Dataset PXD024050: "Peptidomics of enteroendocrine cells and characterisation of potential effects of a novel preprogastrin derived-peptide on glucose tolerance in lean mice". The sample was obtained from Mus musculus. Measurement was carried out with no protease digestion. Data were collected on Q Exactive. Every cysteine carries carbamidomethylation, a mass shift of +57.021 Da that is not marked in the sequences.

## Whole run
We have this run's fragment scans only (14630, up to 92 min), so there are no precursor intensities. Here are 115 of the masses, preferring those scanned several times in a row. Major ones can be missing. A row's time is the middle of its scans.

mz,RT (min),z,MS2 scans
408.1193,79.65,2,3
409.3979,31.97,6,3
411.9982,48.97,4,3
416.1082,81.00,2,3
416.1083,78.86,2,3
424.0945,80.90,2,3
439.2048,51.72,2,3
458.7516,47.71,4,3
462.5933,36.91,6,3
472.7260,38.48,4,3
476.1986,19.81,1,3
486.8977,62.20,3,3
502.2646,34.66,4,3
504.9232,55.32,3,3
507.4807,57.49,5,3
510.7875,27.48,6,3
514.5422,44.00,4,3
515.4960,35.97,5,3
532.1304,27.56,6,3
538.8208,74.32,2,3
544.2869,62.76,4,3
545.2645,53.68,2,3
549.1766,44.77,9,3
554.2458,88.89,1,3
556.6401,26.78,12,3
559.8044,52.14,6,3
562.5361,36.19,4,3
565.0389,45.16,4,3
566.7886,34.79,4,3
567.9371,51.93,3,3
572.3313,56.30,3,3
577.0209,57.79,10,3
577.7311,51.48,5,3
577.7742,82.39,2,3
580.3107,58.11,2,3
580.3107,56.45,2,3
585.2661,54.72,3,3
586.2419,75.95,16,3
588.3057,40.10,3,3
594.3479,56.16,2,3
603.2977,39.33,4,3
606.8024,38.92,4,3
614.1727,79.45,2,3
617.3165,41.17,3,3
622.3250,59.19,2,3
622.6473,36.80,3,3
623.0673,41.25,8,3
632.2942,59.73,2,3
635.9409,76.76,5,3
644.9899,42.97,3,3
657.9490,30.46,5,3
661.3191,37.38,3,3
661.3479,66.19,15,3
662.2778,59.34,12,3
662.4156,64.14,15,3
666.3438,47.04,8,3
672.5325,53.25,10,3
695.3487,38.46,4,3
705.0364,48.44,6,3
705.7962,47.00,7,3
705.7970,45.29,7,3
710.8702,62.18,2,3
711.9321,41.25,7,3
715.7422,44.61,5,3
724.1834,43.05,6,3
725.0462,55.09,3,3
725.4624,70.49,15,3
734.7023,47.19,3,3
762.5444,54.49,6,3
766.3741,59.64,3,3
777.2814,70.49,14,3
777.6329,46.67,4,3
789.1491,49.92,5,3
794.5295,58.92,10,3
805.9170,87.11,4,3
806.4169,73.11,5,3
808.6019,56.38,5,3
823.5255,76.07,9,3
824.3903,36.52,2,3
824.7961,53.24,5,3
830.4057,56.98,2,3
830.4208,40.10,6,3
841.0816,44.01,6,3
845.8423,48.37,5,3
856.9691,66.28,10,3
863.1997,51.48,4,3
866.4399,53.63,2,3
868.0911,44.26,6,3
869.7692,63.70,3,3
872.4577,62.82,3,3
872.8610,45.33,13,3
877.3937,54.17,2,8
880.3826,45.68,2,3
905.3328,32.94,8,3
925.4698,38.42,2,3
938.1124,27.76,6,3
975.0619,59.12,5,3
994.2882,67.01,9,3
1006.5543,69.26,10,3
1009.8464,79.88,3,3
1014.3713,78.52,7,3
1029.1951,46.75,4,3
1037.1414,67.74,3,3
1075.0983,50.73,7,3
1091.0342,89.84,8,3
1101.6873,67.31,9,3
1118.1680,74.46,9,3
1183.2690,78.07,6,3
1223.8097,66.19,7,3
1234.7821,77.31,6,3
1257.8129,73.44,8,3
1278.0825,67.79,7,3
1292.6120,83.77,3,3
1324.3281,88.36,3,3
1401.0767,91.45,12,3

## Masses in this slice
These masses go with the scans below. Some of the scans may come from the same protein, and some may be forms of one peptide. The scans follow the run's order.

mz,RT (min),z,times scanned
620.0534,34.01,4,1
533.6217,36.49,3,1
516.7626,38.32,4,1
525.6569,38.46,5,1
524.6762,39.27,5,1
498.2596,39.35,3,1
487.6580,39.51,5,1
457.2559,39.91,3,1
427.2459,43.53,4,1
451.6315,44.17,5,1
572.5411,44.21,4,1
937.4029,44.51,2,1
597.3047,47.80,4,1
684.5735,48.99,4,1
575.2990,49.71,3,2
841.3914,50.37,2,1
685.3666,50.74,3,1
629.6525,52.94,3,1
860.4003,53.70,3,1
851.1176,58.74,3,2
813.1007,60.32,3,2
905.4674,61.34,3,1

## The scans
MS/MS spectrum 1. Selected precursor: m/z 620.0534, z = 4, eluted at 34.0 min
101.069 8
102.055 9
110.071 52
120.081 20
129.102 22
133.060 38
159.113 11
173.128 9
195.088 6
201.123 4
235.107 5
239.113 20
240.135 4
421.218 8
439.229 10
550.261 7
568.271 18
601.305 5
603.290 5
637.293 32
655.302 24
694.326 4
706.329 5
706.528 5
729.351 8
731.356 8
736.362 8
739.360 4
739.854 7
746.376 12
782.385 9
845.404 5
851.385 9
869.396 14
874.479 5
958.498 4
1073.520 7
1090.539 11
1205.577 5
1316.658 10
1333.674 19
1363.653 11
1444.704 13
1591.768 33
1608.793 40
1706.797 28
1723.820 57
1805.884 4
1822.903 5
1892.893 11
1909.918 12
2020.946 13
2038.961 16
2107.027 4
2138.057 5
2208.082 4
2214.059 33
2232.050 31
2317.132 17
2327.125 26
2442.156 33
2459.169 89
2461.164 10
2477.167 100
Marked peaks: immonium E = 102.055; immonium H = 110.071; immonium F = 120.081; y(1) = 133.060; internal-TV-CO = 173.128; internal-TV = 201.123; b(2) = 239.113; b(4)-H2O = 421.218; b(4) = 439.229; b(5)-H2O = 550.261; b(5) = 568.271; y(10)^2 = 603.290; b(6)-H2O = 637.293; b(6) = 655.302; b(12)^2 = 694.326; y(6)-NH3 = 729.351; b(7)-H2O = 736.362; y(6) = 746.376; b(20)^3 = 782.385; b(8)-H2O = 851.385; b(8) = 869.396; y(7) = 874.479; y(9)-NH3 = 1073.520; y(9) = 1090.539; y(10) = 1205.577; y(11) = 1333.674; y(12)-NH3 = 1444.704; y(13)-NH3 = 1591.768; y(13) = 1608.793; y(14)-NH3 = 1706.797; y(14) = 1723.820; y(15) = 1822.903; y(16)-NH3 = 1892.893; y(16) = 1909.918; y(17)-H2O = 2020.946; y(17) = 2038.961; b(19) = 2232.050; b(20)-H2O = 2327.125
Peptide call: HTTVESVDFQKDSEKSRQEIN
ID confidence: almost certain

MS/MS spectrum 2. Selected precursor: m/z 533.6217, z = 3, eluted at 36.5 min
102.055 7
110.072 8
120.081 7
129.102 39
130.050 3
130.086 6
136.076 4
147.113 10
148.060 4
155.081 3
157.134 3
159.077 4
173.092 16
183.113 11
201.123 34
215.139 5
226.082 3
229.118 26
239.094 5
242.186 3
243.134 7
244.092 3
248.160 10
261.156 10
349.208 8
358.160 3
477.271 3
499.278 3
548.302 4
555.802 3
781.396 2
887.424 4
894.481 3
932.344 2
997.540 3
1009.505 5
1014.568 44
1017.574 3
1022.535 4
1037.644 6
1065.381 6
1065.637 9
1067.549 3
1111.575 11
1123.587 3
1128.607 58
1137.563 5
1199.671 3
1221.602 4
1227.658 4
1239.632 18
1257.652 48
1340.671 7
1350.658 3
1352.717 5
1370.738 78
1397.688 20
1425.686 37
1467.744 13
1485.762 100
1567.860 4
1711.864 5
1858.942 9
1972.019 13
Marked peaks: immonium E = 102.055; y(1)-H2O = 129.102; y(1)-NH3 = 130.086; y(1) = 147.113; a(2) = 201.123; internal-IE-CO = 215.139; internal-EN-H2O = 226.082; b(2) = 229.118; internal-IE = 243.134; internal-EN = 244.092; y(2) = 248.160; y(3) = 349.208; internal-DIE = 358.160; y(4) = 477.271; y(9)-NH3^2 = 499.278; y(5) = 548.302; y(10)-H2O^2 = 555.802; y(9)-NH3 = 997.540; y(9) = 1014.568; y(10)-NH3 = 1111.575; y(10) = 1128.607; y(11)-H2O = 1239.632; y(11) = 1257.652; y(12)-H2O = 1352.717; y(12) = 1370.738; y(13)-H2O = 1467.744; y(13) = 1485.762
Peptide call: IDIENPNRVAQTTK
ID confidence: almost certain

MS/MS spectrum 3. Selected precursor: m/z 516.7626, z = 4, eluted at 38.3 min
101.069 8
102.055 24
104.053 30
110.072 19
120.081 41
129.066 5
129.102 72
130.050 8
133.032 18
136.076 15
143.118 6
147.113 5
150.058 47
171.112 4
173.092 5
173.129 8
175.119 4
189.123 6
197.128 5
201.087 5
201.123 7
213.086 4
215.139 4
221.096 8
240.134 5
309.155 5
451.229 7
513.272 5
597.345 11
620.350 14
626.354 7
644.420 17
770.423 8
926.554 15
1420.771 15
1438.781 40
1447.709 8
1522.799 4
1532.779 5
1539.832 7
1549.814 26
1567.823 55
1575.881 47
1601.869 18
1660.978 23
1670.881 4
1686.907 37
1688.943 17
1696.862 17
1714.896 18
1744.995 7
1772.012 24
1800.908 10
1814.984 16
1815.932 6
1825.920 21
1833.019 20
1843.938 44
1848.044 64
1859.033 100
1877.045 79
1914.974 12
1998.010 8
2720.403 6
Marked peaks: immonium E = 102.055; immonium M = 104.053; immonium F = 120.081; y(1) = 150.058; y(2) = 221.096; b(12)-H2O = 1420.771; b(12) = 1438.781; a(13) = 1539.832; b(13)-H2O = 1549.814; b(13) = 1567.823; a(14) = 1686.907; b(14) = 1714.896; a(15) = 1815.932; b(15)-H2O = 1825.920; b(15) = 1843.938; b(16) = 1914.974
Peptide call: QIRQGNTKQRIDEFEAM
ID confidence: highly likely

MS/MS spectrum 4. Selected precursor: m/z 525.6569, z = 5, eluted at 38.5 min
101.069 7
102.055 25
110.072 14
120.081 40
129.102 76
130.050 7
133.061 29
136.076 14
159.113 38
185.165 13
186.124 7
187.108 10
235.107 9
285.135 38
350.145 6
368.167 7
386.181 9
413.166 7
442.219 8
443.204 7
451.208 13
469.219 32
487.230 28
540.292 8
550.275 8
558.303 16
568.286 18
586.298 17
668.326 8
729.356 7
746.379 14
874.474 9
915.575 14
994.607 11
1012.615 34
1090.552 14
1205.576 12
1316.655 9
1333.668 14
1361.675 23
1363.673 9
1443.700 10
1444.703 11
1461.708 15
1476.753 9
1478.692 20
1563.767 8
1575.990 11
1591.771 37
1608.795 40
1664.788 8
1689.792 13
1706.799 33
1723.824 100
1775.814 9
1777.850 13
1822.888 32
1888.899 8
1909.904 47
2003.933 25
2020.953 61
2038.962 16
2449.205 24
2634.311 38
Compared with scan 1, this peptide measures about 147.06 Da heavier. Shared peaks include that scan's y(7), y(9), y(10), y(11), y(13), y(14), y(15) and y(17). Shifted by that mass: scan 1's b(2) to 386.181 (b(3) here), b(4) to 586.298 (b(5) here).
Marked peaks: immonium E = 102.055; immonium H = 110.072; immonium F = 120.081; y(1) = 133.061; internal-SV-CO = 159.113; internal-SV = 187.108; b(2) = 285.135; b(3) = 386.181; b(8)-H2O^2 = 442.219; b(4)-H2O = 469.219; b(4) = 487.230; a(5) = 558.303; b(5)-H2O = 568.286; b(5) = 586.298; y(6)-NH3 = 729.356; y(6) = 746.379; y(7) = 874.474; y(9) = 1090.552; y(10) = 1205.576; y(11)-NH3 = 1316.655; y(11) = 1333.668; y(12)-NH3 = 1444.703; y(13)-NH3 = 1591.771; y(13) = 1608.795; y(14)-NH3 = 1706.799; y(14) = 1723.824; y(15) = 1822.888; y(17)-H2O = 2020.953; y(17) = 2038.962
Peptide call: FHTTVESVDFQKDSEKSRQEIN
ID confidence: almost certain

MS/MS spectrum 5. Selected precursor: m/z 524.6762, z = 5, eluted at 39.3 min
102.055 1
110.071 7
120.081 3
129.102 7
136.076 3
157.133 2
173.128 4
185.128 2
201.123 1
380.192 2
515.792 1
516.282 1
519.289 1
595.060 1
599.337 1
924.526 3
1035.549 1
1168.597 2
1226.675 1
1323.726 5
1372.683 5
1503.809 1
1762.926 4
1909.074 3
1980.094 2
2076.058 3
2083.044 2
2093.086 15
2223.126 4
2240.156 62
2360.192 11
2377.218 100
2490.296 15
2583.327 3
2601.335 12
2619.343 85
Marked peaks: a(1) = 102.055; immonium H = 110.071; immonium F = 120.081; immonium Y = 136.076; internal-LS-CO = 173.128; internal-LS = 201.123; b(3) = 380.192; y(10)^2 = 515.792; y(5) = 519.289; y(12)-NH3 = 1226.675; y(13)-NH3 = 1323.726; y(14) = 1503.809; y(17) = 1762.926; y(20)-NH3 = 2076.058; b(19)-H2O = 2083.044; y(20) = 2093.086; y(21)-NH3 = 2223.126; y(21) = 2240.156; y(22)-NH3 = 2360.192; y(22) = 2377.218; y(23) = 2490.296; precursor = 2619.343
Peptide call: (ac)-SIHFSSRSTAYPGRGAQVRLSSGR
ID confidence: highly likely

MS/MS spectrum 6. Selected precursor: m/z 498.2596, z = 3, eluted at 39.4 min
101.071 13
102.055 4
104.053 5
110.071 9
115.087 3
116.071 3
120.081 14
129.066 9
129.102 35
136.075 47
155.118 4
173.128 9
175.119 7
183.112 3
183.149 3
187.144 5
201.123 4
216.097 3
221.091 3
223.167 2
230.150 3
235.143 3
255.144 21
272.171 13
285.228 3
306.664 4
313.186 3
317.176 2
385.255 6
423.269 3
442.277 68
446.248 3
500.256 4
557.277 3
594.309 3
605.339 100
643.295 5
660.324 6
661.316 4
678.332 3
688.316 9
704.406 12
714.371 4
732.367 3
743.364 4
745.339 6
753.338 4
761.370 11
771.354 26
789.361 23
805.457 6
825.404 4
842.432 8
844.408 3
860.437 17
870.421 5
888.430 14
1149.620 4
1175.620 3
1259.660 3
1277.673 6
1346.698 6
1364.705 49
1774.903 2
Marked peaks: a(2) = 101.071; immonium M = 104.053; b(2) = 129.066; immonium Y = 136.075; internal-TV-CO = 173.128; y(1) = 175.119; internal-TV-H2O = 183.112; internal-TV = 201.123; b(3) = 216.097; internal-YG = 221.091; y(2)-NH3 = 255.144; y(2) = 272.171; y(3) = 385.255; y(4) = 442.277; b(5) = 500.256; b(6) = 557.277; y(5) = 605.339; a(7) = 660.324; b(7) = 688.316; y(6) = 704.406; a(8) = 761.370; b(8)-H2O = 771.354; b(8) = 789.361; y(7) = 805.457; a(9) = 860.437; b(9)-H2O = 870.421; b(9) = 888.430; y(10) = 1149.620; y(11)-H2O = 1259.660; y(11) = 1277.673; y(12)-H2O = 1346.698; y(12) = 1364.705
Peptide call: GASQRGMTVYGLPR
ID confidence: almost certain

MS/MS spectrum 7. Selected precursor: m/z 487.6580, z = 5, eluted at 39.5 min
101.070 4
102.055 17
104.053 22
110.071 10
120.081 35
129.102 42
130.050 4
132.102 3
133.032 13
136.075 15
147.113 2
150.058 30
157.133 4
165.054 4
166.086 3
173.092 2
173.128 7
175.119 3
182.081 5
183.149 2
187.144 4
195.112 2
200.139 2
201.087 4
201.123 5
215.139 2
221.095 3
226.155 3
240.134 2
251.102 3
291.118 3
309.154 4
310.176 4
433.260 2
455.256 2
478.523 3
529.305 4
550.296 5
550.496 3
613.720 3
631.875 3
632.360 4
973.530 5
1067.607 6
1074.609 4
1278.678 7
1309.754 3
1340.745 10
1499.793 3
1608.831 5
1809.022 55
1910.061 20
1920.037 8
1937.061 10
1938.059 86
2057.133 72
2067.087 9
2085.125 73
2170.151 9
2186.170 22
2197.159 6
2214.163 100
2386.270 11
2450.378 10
Against scan 3, this peptide measures about 370.23 Da heavier. The peaks in common include that scan's y(1) and y(2). Shifted by that mass: that scan's b(12) to 1809.022 (b(15) here), b(13) to 1938.059 (b(16) here), b(14) to 2085.125 (b(17) here), b(15) to 2214.163 (b(18) here).
Marked peaks: immonium Q = 101.070; immonium E = 102.055; immonium M = 104.053; immonium F = 120.081; y(1) = 150.058; internal-EA-CO = 173.092; a(2) = 187.144; internal-EA = 201.087; b(2) = 215.139; y(2) = 221.095; b(9) = 1067.607; b(15) = 1809.022; a(16) = 1910.061; b(16)-H2O = 1920.037; b(16) = 1938.059; a(17) = 2057.133; b(17) = 2085.125; a(18) = 2186.170; b(18)-NH3 = 2197.159; b(18) = 2214.163
Peptide call: TLRQIRQGNTKQRIDEFEAM
ID confidence: highly likely

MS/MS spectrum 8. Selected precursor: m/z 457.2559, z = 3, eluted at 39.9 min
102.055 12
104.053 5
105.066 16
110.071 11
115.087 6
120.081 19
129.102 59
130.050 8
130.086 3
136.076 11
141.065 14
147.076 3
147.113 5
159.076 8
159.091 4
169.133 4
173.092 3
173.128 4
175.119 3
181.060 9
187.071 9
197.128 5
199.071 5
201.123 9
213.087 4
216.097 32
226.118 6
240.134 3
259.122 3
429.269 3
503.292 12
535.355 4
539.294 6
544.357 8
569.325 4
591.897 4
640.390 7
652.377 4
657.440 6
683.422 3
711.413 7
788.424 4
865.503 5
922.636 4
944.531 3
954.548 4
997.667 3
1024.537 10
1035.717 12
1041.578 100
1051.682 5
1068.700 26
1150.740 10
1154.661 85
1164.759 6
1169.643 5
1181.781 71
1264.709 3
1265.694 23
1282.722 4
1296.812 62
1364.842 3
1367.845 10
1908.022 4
Marked peaks: y(2)-H2O = 159.076; b(2)-NH3 = 199.071; b(2) = 216.097; y(5) = 503.292; internal-PRLGD = 539.294; y(11)-NH3^2 = 569.325; y(8) = 788.424; y(9) = 944.531; y(10) = 1041.578; y(11) = 1154.661; b(12) = 1264.709; y(12)-NH3 = 1265.694; y(12) = 1282.722
Peptide call: SQIPRLGDAVRAS
ID confidence: almost certain

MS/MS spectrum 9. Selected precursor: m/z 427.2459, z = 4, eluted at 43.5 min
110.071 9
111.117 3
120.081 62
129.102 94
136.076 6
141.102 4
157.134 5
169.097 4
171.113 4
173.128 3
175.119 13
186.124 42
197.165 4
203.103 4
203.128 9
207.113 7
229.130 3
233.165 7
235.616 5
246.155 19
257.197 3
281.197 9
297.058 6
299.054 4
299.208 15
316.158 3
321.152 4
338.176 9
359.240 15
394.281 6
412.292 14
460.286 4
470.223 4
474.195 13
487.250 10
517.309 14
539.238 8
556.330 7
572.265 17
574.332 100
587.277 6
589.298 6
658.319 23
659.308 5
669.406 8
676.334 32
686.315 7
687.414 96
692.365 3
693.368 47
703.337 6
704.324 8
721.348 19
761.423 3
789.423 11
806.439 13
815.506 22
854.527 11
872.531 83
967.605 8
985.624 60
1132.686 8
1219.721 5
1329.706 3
Marked peaks: immonium F = 120.081; b(2)^2 = 129.102; internal-LG = 171.113; y(1) = 175.119; internal-GK = 186.124; y(2)-NH3 = 229.130; b(4)-NH3^2 = 235.616; y(2) = 246.155; b(2) = 257.197; internal-LGK = 299.208; y(3) = 359.240; internal-LGKL = 412.292; y(4) = 460.286; b(4)-NH3 = 470.223; b(4) = 487.250; y(5) = 517.309; y(6) = 574.332; y(7)-H2O = 669.406; y(7) = 687.414; b(6)-H2O = 703.337; b(6)-NH3 = 704.324; b(6) = 721.348; y(8) = 815.506; y(9)-H2O = 854.527; y(9) = 872.531; y(10)-H2O = 967.605; y(10) = 985.624; y(11) = 1132.686; y(12) = 1219.721; b(13)-H2O = 1329.706
Peptide call: KKDDSFLGKLGGTLAR
ID confidence: almost certain

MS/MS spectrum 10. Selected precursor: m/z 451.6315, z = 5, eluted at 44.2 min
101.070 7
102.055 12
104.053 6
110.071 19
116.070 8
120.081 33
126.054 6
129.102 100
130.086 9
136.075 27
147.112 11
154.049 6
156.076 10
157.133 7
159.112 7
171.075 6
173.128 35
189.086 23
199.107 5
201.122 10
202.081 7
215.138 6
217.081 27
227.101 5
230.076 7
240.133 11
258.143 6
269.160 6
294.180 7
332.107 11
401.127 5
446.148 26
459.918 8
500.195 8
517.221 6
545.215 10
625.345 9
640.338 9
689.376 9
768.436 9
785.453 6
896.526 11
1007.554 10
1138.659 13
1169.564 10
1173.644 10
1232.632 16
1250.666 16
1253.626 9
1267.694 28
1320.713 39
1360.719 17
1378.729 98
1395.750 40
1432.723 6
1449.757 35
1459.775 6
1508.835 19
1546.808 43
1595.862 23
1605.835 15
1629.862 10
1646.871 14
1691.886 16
Marked peaks: immonium Q = 101.070; immonium E = 102.055; immonium H = 110.071; y(1)-H2O = 129.102; y(1)-NH3 = 130.086; y(1) = 147.112; internal-SL-CO = 173.128; a(2) = 189.086; internal-SL = 201.122; internal-NS = 202.081; b(2) = 217.081; internal-DN = 230.076; y(2)-H2O = 258.143; b(3) = 332.107; b(4) = 446.148; a(5) = 517.221; b(5) = 545.215; y(10)-H2O^2 = 625.345; y(5) = 640.338; y(11)-H2O^2 = 689.376; y(6) = 768.436; y(7) = 896.526; y(8)-H2O = 1007.554; y(9) = 1138.659; y(10)-NH3 = 1250.666; y(10) = 1267.694; y(11)-NH3 = 1378.729; y(11) = 1395.750; y(12) = 1508.835; y(13) = 1595.862; y(14)-H2O = 1691.886
Peptide call: SEDNVNSLQELEKKINHEK
ID confidence: almost certain

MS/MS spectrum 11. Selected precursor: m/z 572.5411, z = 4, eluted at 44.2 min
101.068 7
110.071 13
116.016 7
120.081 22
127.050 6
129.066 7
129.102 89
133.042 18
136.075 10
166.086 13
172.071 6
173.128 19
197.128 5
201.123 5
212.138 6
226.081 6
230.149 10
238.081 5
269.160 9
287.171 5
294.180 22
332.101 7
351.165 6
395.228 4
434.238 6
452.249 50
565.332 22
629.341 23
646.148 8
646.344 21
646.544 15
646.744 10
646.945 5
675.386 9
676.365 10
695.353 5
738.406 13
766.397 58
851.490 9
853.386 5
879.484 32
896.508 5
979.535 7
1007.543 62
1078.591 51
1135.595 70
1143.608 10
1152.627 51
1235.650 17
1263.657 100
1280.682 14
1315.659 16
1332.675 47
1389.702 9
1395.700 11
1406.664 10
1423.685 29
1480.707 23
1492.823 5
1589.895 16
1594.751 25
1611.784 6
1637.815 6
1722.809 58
Marked peaks: immonium H = 110.071; immonium F = 120.081; internal-AG = 129.066; immonium C(cam) = 133.042; y(1) = 166.086; internal-GN = 172.071; internal-TK-H2O = 212.138; internal-TK = 230.149; internal-GTK-H2O = 269.160; internal-GTK = 287.171; y(2) = 294.180; internal-CGN = 332.101; y(3) = 395.228; y(4)-H2O = 434.238; y(4) = 452.249; y(5) = 565.332; b(5) = 629.341; y(6)-H2O = 675.386; y(6)-NH3 = 676.365; a(6) = 738.406; b(6) = 766.397; a(7) = 851.490; b(7) = 879.484; b(8) = 1007.543; b(10) = 1135.595; b(11) = 1263.657; a(12) = 1395.700; b(12)-NH3 = 1406.664; b(12) = 1423.685; b(13) = 1480.707; b(14) = 1594.751; b(15) = 1722.809
Peptide call: MREIVHIQAGQCGNQIGTKF
ID confidence: almost certain

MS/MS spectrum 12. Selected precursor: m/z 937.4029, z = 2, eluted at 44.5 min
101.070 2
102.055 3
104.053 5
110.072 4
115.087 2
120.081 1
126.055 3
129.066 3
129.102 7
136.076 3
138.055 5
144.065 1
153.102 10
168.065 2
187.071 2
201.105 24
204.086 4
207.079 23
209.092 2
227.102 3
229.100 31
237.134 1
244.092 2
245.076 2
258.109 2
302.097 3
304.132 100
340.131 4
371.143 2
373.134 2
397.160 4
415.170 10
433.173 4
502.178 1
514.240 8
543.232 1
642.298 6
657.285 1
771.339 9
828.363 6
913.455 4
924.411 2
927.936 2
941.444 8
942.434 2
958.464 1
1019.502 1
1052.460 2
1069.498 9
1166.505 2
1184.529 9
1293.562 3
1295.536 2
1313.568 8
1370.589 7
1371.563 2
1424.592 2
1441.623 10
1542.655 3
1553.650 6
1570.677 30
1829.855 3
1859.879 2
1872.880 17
Marked peaks: immonium Q = 101.070; immonium E = 102.055; immonium M = 104.053; immonium H = 110.072; internal-GA = 129.066; immonium Y = 136.076; internal-EG = 187.071; internal-PM-CO = 201.105; y(2) = 207.079; internal-EP-H2O = 209.092; internal-EP = 227.102; internal-PM = 229.100; internal-HV = 237.134; internal-QD = 244.092; internal-DE = 245.076; internal-QE = 258.109; internal-DEG = 302.097; y(3) = 304.132; internal-QDE = 373.134; b(3)-H2O = 397.160; b(3) = 415.170; y(4) = 433.173; b(4) = 514.240; b(5) = 642.298; b(11)^2 = 657.285; b(6) = 771.339; b(7) = 828.363; a(8) = 913.455; b(8)-NH3 = 924.411; b(8) = 941.444; b(9) = 1069.498; b(10)-H2O = 1166.505; b(10) = 1184.529; b(11) = 1313.568; b(12) = 1370.589; b(13)-NH3 = 1424.592; b(13) = 1441.623; b(14)-NH3 = 1553.650; b(14) = 1570.677
Peptide call: NYHVQEGLQDEGAEPMG
ID confidence: almost certain

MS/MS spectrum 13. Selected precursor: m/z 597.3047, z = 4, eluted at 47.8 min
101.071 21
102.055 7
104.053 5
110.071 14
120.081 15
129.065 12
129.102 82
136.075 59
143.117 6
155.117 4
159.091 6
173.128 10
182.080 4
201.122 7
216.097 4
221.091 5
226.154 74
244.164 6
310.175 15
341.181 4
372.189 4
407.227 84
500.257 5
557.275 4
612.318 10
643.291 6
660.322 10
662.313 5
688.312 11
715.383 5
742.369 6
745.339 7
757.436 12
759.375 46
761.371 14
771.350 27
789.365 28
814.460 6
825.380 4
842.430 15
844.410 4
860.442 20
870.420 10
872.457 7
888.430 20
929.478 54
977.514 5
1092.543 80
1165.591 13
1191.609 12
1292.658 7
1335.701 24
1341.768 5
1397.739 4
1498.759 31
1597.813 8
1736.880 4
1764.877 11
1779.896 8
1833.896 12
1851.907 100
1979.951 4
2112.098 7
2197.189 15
Against scan 6, the neutral mass is about 893.43 Da heavier. Recurring here: that scan's b(2), b(3), b(5), b(6), b(7), b(8) and b(9). Moved by the same mass: scan 6's y(2) to 1165.591 (y(9) here), y(4) to 1335.701 (y(11) here), y(5) to 1498.759 (y(12) here).
Marked peaks: a(2) = 101.071; immonium M = 104.053; b(2) = 129.065; immonium Y = 136.075; y(1) = 182.080; b(3) = 216.097; y(2) = 310.175; internal-DPK = 341.181; y(3) = 407.227; b(5) = 500.257; b(6) = 557.275; a(7) = 660.322; b(7) = 688.312; internal-PRQVYD = 759.375; a(8) = 761.371; b(8)-H2O = 771.350; b(8) = 789.365; b(16)-H2O^2 = 842.430; a(9) = 860.442; b(9)-H2O = 870.420; b(9) = 888.430; y(9) = 1165.591; y(11) = 1335.701; y(12) = 1498.759; b(18) = 1979.951
Peptide call: GASQRGMTVYGLPRQVYDPKY
ID confidence: almost certain

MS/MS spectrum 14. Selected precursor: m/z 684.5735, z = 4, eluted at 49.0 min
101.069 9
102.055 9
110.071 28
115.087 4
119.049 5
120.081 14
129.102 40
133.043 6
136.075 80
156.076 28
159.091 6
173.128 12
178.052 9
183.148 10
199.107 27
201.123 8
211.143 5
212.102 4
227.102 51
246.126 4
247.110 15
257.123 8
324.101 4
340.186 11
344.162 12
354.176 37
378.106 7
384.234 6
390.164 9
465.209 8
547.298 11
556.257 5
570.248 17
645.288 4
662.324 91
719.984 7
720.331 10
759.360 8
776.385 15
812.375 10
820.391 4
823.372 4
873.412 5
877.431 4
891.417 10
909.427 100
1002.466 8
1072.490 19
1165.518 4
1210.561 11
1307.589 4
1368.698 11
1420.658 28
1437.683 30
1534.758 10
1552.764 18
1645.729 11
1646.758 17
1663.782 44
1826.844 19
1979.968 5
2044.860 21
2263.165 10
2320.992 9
Marked peaks: immonium E = 102.055; immonium H = 110.071; immonium C(cam) = 133.043; immonium Y = 136.075; y(1) = 156.076; internal-LS-CO = 173.128; internal-PT = 199.107; internal-LS = 201.123; internal-NP = 212.102; internal-PE = 227.102; y(2) = 257.123; internal-YC = 324.101; internal-PEL = 340.186; y(3) = 354.176; b(3) = 384.234; internal-PEY = 390.164; y(4)-H2O = 465.209; b(4) = 547.298; internal-PELSE = 556.257; y(5) = 570.248; b(5) = 662.324; b(12)-NH3^2 = 759.360; y(7) = 812.375; y(8)-H2O = 891.417; y(8) = 909.427; y(9) = 1072.490; b(9) = 1210.561; b(11)-NH3 = 1420.658; b(11) = 1437.683; b(13)-NH3 = 1646.758; b(13) = 1663.782; b(14) = 1826.844
Peptide call: RQVYDPKYCLNPEYPELSEPTH
ID confidence: almost certain

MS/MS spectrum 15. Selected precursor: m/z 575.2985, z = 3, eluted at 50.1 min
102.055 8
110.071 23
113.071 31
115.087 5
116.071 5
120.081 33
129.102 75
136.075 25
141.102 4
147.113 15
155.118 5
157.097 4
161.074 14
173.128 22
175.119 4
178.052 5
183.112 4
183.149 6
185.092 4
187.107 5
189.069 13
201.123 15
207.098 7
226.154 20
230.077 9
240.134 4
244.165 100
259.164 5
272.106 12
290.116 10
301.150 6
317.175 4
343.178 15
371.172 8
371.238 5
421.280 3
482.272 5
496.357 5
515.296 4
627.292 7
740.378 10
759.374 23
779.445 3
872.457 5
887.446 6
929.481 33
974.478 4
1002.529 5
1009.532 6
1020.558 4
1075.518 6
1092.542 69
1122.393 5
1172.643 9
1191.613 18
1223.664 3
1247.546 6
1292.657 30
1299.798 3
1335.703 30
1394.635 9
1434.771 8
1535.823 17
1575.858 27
Marked peaks: y(1)-H2O = 129.102; immonium Y = 136.075; y(1) = 147.113; a(2) = 161.074; b(2) = 189.069; y(2)-H2O = 226.154; y(2) = 244.165; b(3)-H2O = 272.106; b(3) = 290.116; b(4)-H2O = 371.172; internal-PRQVYD = 759.374; y(8) = 1002.529; y(10) = 1172.643; y(11) = 1335.703; y(12) = 1434.771; y(13) = 1535.823
Peptide call: GMTVYGLPRQVYDPK
ID confidence: almost certain

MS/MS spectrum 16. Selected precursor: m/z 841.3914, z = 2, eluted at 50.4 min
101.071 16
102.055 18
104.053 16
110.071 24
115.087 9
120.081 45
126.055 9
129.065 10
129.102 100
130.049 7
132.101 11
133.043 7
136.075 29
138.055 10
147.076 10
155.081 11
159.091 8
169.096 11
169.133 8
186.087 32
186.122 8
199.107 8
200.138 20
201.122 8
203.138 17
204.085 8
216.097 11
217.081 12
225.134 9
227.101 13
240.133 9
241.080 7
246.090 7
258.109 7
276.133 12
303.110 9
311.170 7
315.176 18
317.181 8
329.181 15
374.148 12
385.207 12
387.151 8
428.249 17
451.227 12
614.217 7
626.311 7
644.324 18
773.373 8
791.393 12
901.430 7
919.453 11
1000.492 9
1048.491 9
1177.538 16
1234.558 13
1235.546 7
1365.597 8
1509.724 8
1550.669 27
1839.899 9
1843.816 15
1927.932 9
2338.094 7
Marked peaks: immonium Q = 101.071; immonium E = 102.055; immonium M = 104.053; immonium F = 120.081; y(1) = 132.101; b(2) = 200.138; y(2) = 203.138; internal-GMN = 303.110; b(3)-H2O = 311.170; y(3) = 317.181; b(3) = 329.181; internal-GMNA = 374.148; internal-QEE = 387.151; b(4) = 428.249; b(8)-H2O^2 = 451.227; b(6)-H2O = 626.311; b(6) = 644.324; b(7)-H2O = 773.373; b(7) = 791.393; b(8)-H2O = 901.430; b(8) = 919.453; b(9) = 1048.491; b(10) = 1177.538; b(11) = 1234.558; b(12) = 1365.597; b(14) = 1550.669
Peptide call: AKEVSEFQEEGMNAI
ID confidence: almost certain

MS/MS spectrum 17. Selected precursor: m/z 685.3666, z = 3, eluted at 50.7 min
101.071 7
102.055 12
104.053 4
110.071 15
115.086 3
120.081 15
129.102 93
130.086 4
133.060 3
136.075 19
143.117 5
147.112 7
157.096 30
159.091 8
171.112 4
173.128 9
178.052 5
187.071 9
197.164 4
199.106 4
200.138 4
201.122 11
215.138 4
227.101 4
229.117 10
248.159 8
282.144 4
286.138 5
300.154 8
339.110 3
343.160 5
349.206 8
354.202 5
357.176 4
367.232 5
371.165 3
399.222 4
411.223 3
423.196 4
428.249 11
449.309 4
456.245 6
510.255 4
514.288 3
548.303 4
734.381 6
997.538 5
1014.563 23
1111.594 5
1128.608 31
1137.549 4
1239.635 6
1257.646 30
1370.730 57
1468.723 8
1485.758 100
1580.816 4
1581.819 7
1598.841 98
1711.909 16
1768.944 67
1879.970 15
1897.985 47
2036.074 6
Compared with scan 2, the neutral mass is about 455.23 Da heavier. The peaks in common include that scan's y(2), y(3), y(5), y(9), y(10), y(11), y(12) and y(13).
Marked peaks: immonium Q = 101.071; immonium E = 102.055; a(2) = 129.102; y(1)-NH3 = 130.086; internal-GL-CO = 143.117; y(1) = 147.112; b(2) = 157.096; internal-GL = 171.112; internal-EG = 187.071; internal-VE-CO = 201.122; internal-VE = 229.117; y(2) = 248.159; internal-EGL-H2O = 282.144; b(3) = 286.138; internal-EGL = 300.154; b(4) = 343.160; y(3) = 349.206; internal-IEN = 357.176; internal-VEGL = 399.222; a(5) = 428.249; b(5) = 456.245; y(5) = 548.303; y(13)-H2O^2 = 734.381; y(9)-NH3 = 997.538; y(9) = 1014.563; y(10) = 1128.608; y(11)-H2O = 1239.635; y(11) = 1257.646; y(12) = 1370.730; y(13)-NH3 = 1468.723; y(13) = 1485.758; y(14)-H2O = 1580.816; y(14)-NH3 = 1581.819; y(14) = 1598.841; y(15) = 1711.909; y(16) = 1768.944; y(17)-H2O = 1879.970; y(17) = 1897.985
Peptide call: GVEGLIDIENPNRVAQTTK
ID confidence: almost certain

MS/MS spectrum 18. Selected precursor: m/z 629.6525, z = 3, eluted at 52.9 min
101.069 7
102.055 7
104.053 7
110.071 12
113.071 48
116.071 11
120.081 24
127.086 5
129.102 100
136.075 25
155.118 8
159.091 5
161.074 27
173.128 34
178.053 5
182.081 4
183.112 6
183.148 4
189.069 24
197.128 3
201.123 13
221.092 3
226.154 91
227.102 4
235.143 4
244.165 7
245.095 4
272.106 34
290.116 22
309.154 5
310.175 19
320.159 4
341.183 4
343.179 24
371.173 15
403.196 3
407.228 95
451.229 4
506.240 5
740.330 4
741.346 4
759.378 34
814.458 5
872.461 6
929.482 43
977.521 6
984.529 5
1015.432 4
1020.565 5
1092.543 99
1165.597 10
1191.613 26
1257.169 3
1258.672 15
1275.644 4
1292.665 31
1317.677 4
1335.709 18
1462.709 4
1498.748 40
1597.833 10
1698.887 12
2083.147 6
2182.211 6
Relative to scan 15, this peptide measures about 163.06 Da heavier. The peaks in common include scan 15's b(2) and b(3). Moved by the same mass: that scan's y(1) to 310.175 (y(2) here), y(2) to 407.228 (y(3) here), y(8) to 1165.597 (y(9) here), y(10) to 1335.709 (y(11) here), y(12) to 1597.833 (y(13) here).
Marked peaks: immonium M = 104.053; immonium Y = 136.075; a(2) = 161.074; y(1) = 182.081; b(2) = 189.069; b(3)-H2O = 272.106; b(3) = 290.116; y(2) = 310.175; internal-VYG = 320.159; internal-DPK = 341.183; b(4)-H2O = 371.173; y(3) = 407.228; internal-PRQVYD = 759.378; y(9) = 1165.597; y(11) = 1335.709; b(13)-H2O = 1462.709; y(13) = 1597.833; y(14) = 1698.887
Peptide call: GMTVYGLPRQVYDPKY
ID confidence: almost certain

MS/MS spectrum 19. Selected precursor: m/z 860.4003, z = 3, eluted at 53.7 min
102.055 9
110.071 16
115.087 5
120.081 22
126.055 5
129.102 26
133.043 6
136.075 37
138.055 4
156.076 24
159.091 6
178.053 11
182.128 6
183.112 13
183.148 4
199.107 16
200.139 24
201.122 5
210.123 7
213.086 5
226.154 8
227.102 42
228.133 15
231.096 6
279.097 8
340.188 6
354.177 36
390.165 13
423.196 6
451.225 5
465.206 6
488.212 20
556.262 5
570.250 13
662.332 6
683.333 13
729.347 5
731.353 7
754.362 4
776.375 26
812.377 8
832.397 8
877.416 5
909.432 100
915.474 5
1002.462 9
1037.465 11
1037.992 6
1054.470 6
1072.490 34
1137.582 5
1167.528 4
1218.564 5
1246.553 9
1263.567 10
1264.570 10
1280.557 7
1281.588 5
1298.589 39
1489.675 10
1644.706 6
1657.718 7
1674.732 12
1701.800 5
Compared with scan 14, the neutral mass is about 156.09 Da lighter. Recurring here: scan 14's y(1), y(3), y(5), y(7), y(8) and y(9). Shifted by that mass: scan 14's b(9) to 1054.470 (b(8) here), b(11) to 1281.588 (b(10) here).
Marked peaks: immonium E = 102.055; immonium H = 110.071; immonium C(cam) = 133.043; immonium Y = 136.075; y(1) = 156.076; internal-LS-H2O = 183.112; internal-PT = 199.107; a(2) = 200.139; internal-LS = 201.122; b(2)-H2O = 210.123; internal-DP = 213.086; internal-PK = 226.154; internal-PE = 227.102; b(2) = 228.133; internal-YD = 279.097; internal-PEL = 340.188; y(3) = 354.177; internal-PEY = 390.165; y(4)-H2O = 465.206; b(4)-H2O = 488.212; internal-PELSE = 556.262; y(5) = 570.250; internal-PKYCL = 662.332; y(6) = 683.333; internal-PEYPEL = 729.347; internal-PKYCLN = 776.375; y(7) = 812.377; b(7)-NH3 = 877.416; y(8) = 909.432; b(8) = 1054.470; y(9) = 1072.490; b(10)-H2O = 1263.567; b(10)-NH3 = 1264.570; b(10) = 1281.588; y(11) = 1298.589; b(12)-H2O = 1489.675
Peptide call: QVYDPKYCLNPEYPELSEPTH
ID confidence: almost certain

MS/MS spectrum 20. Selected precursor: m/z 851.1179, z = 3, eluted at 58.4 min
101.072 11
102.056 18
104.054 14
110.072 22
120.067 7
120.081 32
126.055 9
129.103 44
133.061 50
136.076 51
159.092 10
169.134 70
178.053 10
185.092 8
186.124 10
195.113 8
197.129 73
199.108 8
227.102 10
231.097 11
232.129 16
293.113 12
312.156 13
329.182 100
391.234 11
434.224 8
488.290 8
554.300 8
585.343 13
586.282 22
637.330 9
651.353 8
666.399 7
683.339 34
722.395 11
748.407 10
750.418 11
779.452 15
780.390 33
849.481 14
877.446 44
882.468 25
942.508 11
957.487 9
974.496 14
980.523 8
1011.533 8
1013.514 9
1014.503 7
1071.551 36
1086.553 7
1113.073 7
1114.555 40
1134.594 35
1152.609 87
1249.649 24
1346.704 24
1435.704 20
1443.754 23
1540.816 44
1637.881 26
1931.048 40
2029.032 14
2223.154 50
Marked peaks: immonium E = 102.056; immonium M = 104.054; immonium H = 110.072; y(1) = 133.061; immonium Y = 136.076; internal-PV-CO = 169.134; b(3)-H2O^2 = 185.092; internal-PP = 195.113; internal-PV = 197.129; internal-EP-CO = 199.108; internal-EP = 227.102; y(2) = 232.129; internal-YE = 293.113; y(3)-NH3 = 312.156; y(3) = 329.182; internal-PPPV = 391.234; internal-PPPPV = 488.290; internal-PPPVY = 554.300; internal-PPPPPV = 585.343; b(5) = 637.330; internal-PPPPVY = 651.353; internal-PPPVYE = 683.339; b(13)^2 = 722.395; b(6) = 750.418; b(7) = 849.481; b(8) = 980.523; y(9) = 1011.533; b(10)-H2O = 1134.594; b(10) = 1152.609; b(11) = 1249.649; b(12) = 1346.704; b(13) = 1443.754; b(14) = 1540.816; b(15) = 1637.881; b(18) = 1931.048; b(20) = 2223.154
Peptide call: KEELHLVMTAPPPPPPPVYEPVN
ID confidence: almost certain

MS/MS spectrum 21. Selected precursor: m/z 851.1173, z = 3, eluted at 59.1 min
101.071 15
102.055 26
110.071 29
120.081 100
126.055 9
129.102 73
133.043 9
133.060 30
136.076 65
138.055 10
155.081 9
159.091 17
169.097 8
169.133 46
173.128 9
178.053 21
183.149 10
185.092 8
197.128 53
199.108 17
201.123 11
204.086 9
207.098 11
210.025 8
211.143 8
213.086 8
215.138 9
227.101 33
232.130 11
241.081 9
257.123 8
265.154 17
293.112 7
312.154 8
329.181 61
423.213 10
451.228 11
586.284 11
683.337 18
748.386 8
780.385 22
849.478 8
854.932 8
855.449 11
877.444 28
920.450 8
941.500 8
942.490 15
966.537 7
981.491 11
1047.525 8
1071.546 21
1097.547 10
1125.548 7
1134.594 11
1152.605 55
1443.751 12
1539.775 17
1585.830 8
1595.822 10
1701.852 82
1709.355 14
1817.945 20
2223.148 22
The same precursor as scan 20. Shared peaks include scan 20's b(7), b(10), b(13), b(20), y(1), y(2) and y(3).
Marked peaks: immonium E = 102.055; immonium H = 110.071; y(1) = 133.060; immonium Y = 136.076; b(3)-H2O^2 = 185.092; y(2) = 232.130; y(3)-NH3 = 312.154; y(3) = 329.181; internal-PPVYE = 586.284; internal-PPPVYE = 683.337; b(7) = 849.478; b(10)-H2O = 1134.594; b(10) = 1152.605; b(13) = 1443.751; b(20) = 2223.148
Peptide call: KEELHLVMTAPPPPPPPVYEPVN
ID confidence: highly likely

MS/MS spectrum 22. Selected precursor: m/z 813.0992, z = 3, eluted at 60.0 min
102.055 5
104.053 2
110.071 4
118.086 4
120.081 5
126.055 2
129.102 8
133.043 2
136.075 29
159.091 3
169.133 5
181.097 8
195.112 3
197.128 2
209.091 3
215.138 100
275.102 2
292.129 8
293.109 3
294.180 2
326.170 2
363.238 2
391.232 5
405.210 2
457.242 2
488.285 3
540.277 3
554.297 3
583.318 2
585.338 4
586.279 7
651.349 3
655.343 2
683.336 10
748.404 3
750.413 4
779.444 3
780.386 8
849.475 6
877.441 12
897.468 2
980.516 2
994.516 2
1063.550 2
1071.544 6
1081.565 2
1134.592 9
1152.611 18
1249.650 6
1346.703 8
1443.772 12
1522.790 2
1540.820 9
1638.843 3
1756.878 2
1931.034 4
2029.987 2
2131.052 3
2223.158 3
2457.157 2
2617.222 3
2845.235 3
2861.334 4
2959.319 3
Against scan 21, the neutral mass is about 114.05 Da lighter. Recurring here: that scan's b(7), b(10), b(13) and b(20).
Marked peaks: immonium E = 102.055; immonium M = 104.053; immonium H = 110.071; y(1) = 118.086; immonium Y = 136.075; internal-PP = 195.112; y(2)-H2O = 197.128; y(2) = 215.138; internal-YE-H2O = 275.102; internal-YE = 293.109; internal-PPV = 294.180; y(3)-H2O = 326.170; internal-PPPV = 391.232; internal-PPVY = 457.242; internal-PPPPV = 488.285; internal-PPPVY = 554.297; internal-PPPPPP = 583.318; internal-PPPPPV = 585.338; internal-PPPPVY = 651.349; internal-PPPVYE = 683.336; b(6) = 750.413; b(7) = 849.475; y(8) = 897.468; b(8) = 980.516; y(9) = 994.516; b(9)-H2O = 1063.550; b(9) = 1081.565; b(10)-H2O = 1134.592; b(10) = 1152.611; b(11) = 1249.650; b(12) = 1346.703; b(13) = 1443.772; b(14)-H2O = 1522.790; b(14) = 1540.820; b(18) = 1931.034; b(20) = 2223.158
Peptide call: KEELHLVMTAPPPPPPPVYEPV
ID confidence: almost certain

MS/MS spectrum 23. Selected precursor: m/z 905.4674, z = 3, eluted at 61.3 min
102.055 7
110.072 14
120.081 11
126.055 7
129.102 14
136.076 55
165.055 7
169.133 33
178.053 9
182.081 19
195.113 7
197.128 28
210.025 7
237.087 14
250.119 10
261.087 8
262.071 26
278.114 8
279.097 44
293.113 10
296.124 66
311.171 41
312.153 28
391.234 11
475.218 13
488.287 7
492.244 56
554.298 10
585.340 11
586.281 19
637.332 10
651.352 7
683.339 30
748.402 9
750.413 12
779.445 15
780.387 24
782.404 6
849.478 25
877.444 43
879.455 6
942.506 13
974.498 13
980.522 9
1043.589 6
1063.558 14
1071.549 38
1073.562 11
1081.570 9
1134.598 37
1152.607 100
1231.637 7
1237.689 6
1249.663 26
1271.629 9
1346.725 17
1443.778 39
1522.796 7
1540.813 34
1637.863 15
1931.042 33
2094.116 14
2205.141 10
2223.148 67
Against scan 20, this peptide measures about 163.05 Da heavier. Shared peaks include that scan's b(8), b(10), b(11), b(13), b(14), b(15), b(18) and b(20).
Marked peaks: immonium E = 102.055; immonium H = 110.072; immonium Y = 136.076; internal-PV-CO = 169.133; y(1) = 182.081; internal-PP = 195.113; internal-PV = 197.128; y(2)-H2O = 278.114; y(2)-NH3 = 279.097; internal-YE = 293.113; y(2) = 296.124; internal-PVN = 311.171; internal-PPPV = 391.234; y(4)-NH3 = 475.218; internal-PPPPV = 488.287; y(4) = 492.244; internal-PPPVY = 554.298; internal-PPPPPV = 585.340; b(5) = 637.332; internal-PPPPVY = 651.352; internal-PPPVYE = 683.339; b(6) = 750.413; b(7) = 849.478; b(8) = 980.522; b(9)-H2O = 1063.558; b(9) = 1081.570; b(10)-H2O = 1134.598; b(10) = 1152.607; b(11) = 1249.663; y(11) = 1271.629; b(13) = 1443.778; b(14)-H2O = 1522.796; b(14) = 1540.813; b(15) = 1637.863; b(18) = 1931.042; b(19) = 2094.116; b(20)-H2O = 2205.141; b(20) = 2223.148
Peptide call: KEELHLVMTAPPPPPPPVYEPVNY
ID confidence: almost certain

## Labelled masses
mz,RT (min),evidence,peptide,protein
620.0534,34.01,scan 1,HTTVESVDFQKDSEKSRQEIN,Serpinb12
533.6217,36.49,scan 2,IDIENPNRVAQTTK,Pdap1
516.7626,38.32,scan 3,QIRQGNTKQRIDEFEAM,Ezr (or a close relative)
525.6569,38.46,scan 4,FHTTVESVDFQKDSEKSRQEIN,Serpinb12
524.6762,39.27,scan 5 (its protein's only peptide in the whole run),(ac)-SIHFSSRSTAYPGRGAQVRLSSGR,Krt7 (or a close relative) (rests on one peptide)
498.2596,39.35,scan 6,GASQRGMTVYGLPR,Cnn1
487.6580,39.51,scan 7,TLRQIRQGNTKQRIDEFEAM,Ezr (or a close relative)
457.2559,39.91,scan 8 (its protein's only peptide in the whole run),SQIPRLGDAVRAS,Itih4 (rests on one peptide)
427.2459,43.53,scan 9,KKDDSFLGKLGGTLAR,Parva
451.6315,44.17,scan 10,SEDNVNSLQELEKKINHEK,Serpinb12
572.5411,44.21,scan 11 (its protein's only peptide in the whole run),MREIVHIQAGQCGNQIGTKF,Tubb6 (rests on one peptide)
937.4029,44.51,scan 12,NYHVQEGLQDEGAEPMG,Ezr
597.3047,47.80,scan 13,GASQRGMTVYGLPRQVYDPKY,Cnn1
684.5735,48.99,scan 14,RQVYDPKYCLNPEYPELSEPTH,Cnn1
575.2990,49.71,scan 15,GMTVYGLPRQVYDPK,Cnn1
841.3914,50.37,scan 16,AKEVSEFQEEGMNAI,Parva
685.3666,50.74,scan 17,GVEGLIDIENPNRVAQTTK,Pdap1
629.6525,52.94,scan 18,GMTVYGLPRQVYDPKY,Cnn1
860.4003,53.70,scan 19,QVYDPKYCLNPEYPELSEPTH,Cnn1
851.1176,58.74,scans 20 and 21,KEELHLVMTAPPPPPPPVYEPVN,Ezr
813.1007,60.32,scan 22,KEELHLVMTAPPPPPPPVYEPV,Ezr
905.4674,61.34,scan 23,KEELHLVMTAPPPPPPPVYEPVNY,Ezr

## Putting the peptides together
- Scans 1, 4 and 10: 3 peptides of Serpin B12 (Serpinb12, Q9D7P9). These scans cover residues 156-177 and 280-298 of its 423 residues.
- Scans 2 and 17: 2 peptides of 28 kDa heat- and acid-stable phosphoprotein (Pdap1, Q3UHX2). These scans cover residues 76-94 of its 181 residues.
- Scans 3, 7, 12, 20, 21, 22 and 23: 6 peptides of Ezrin (Ezr, P26040). These scans cover residues 460-498 and 567-586 of its 586 residues. 2 of the peptides could also come from a close relative.
- Scans 6, 13, 14, 15, 18 and 19: 6 peptides of Calponin-1 (Cnn1, Q08091). These scans cover residues 252-286 of its 297 residues.
- Scans 9 and 16: 2 peptides of Alpha-parvin (Parva, Q9EPC1). These scans cover residues 24-39 and 43-57 of its 372 residues.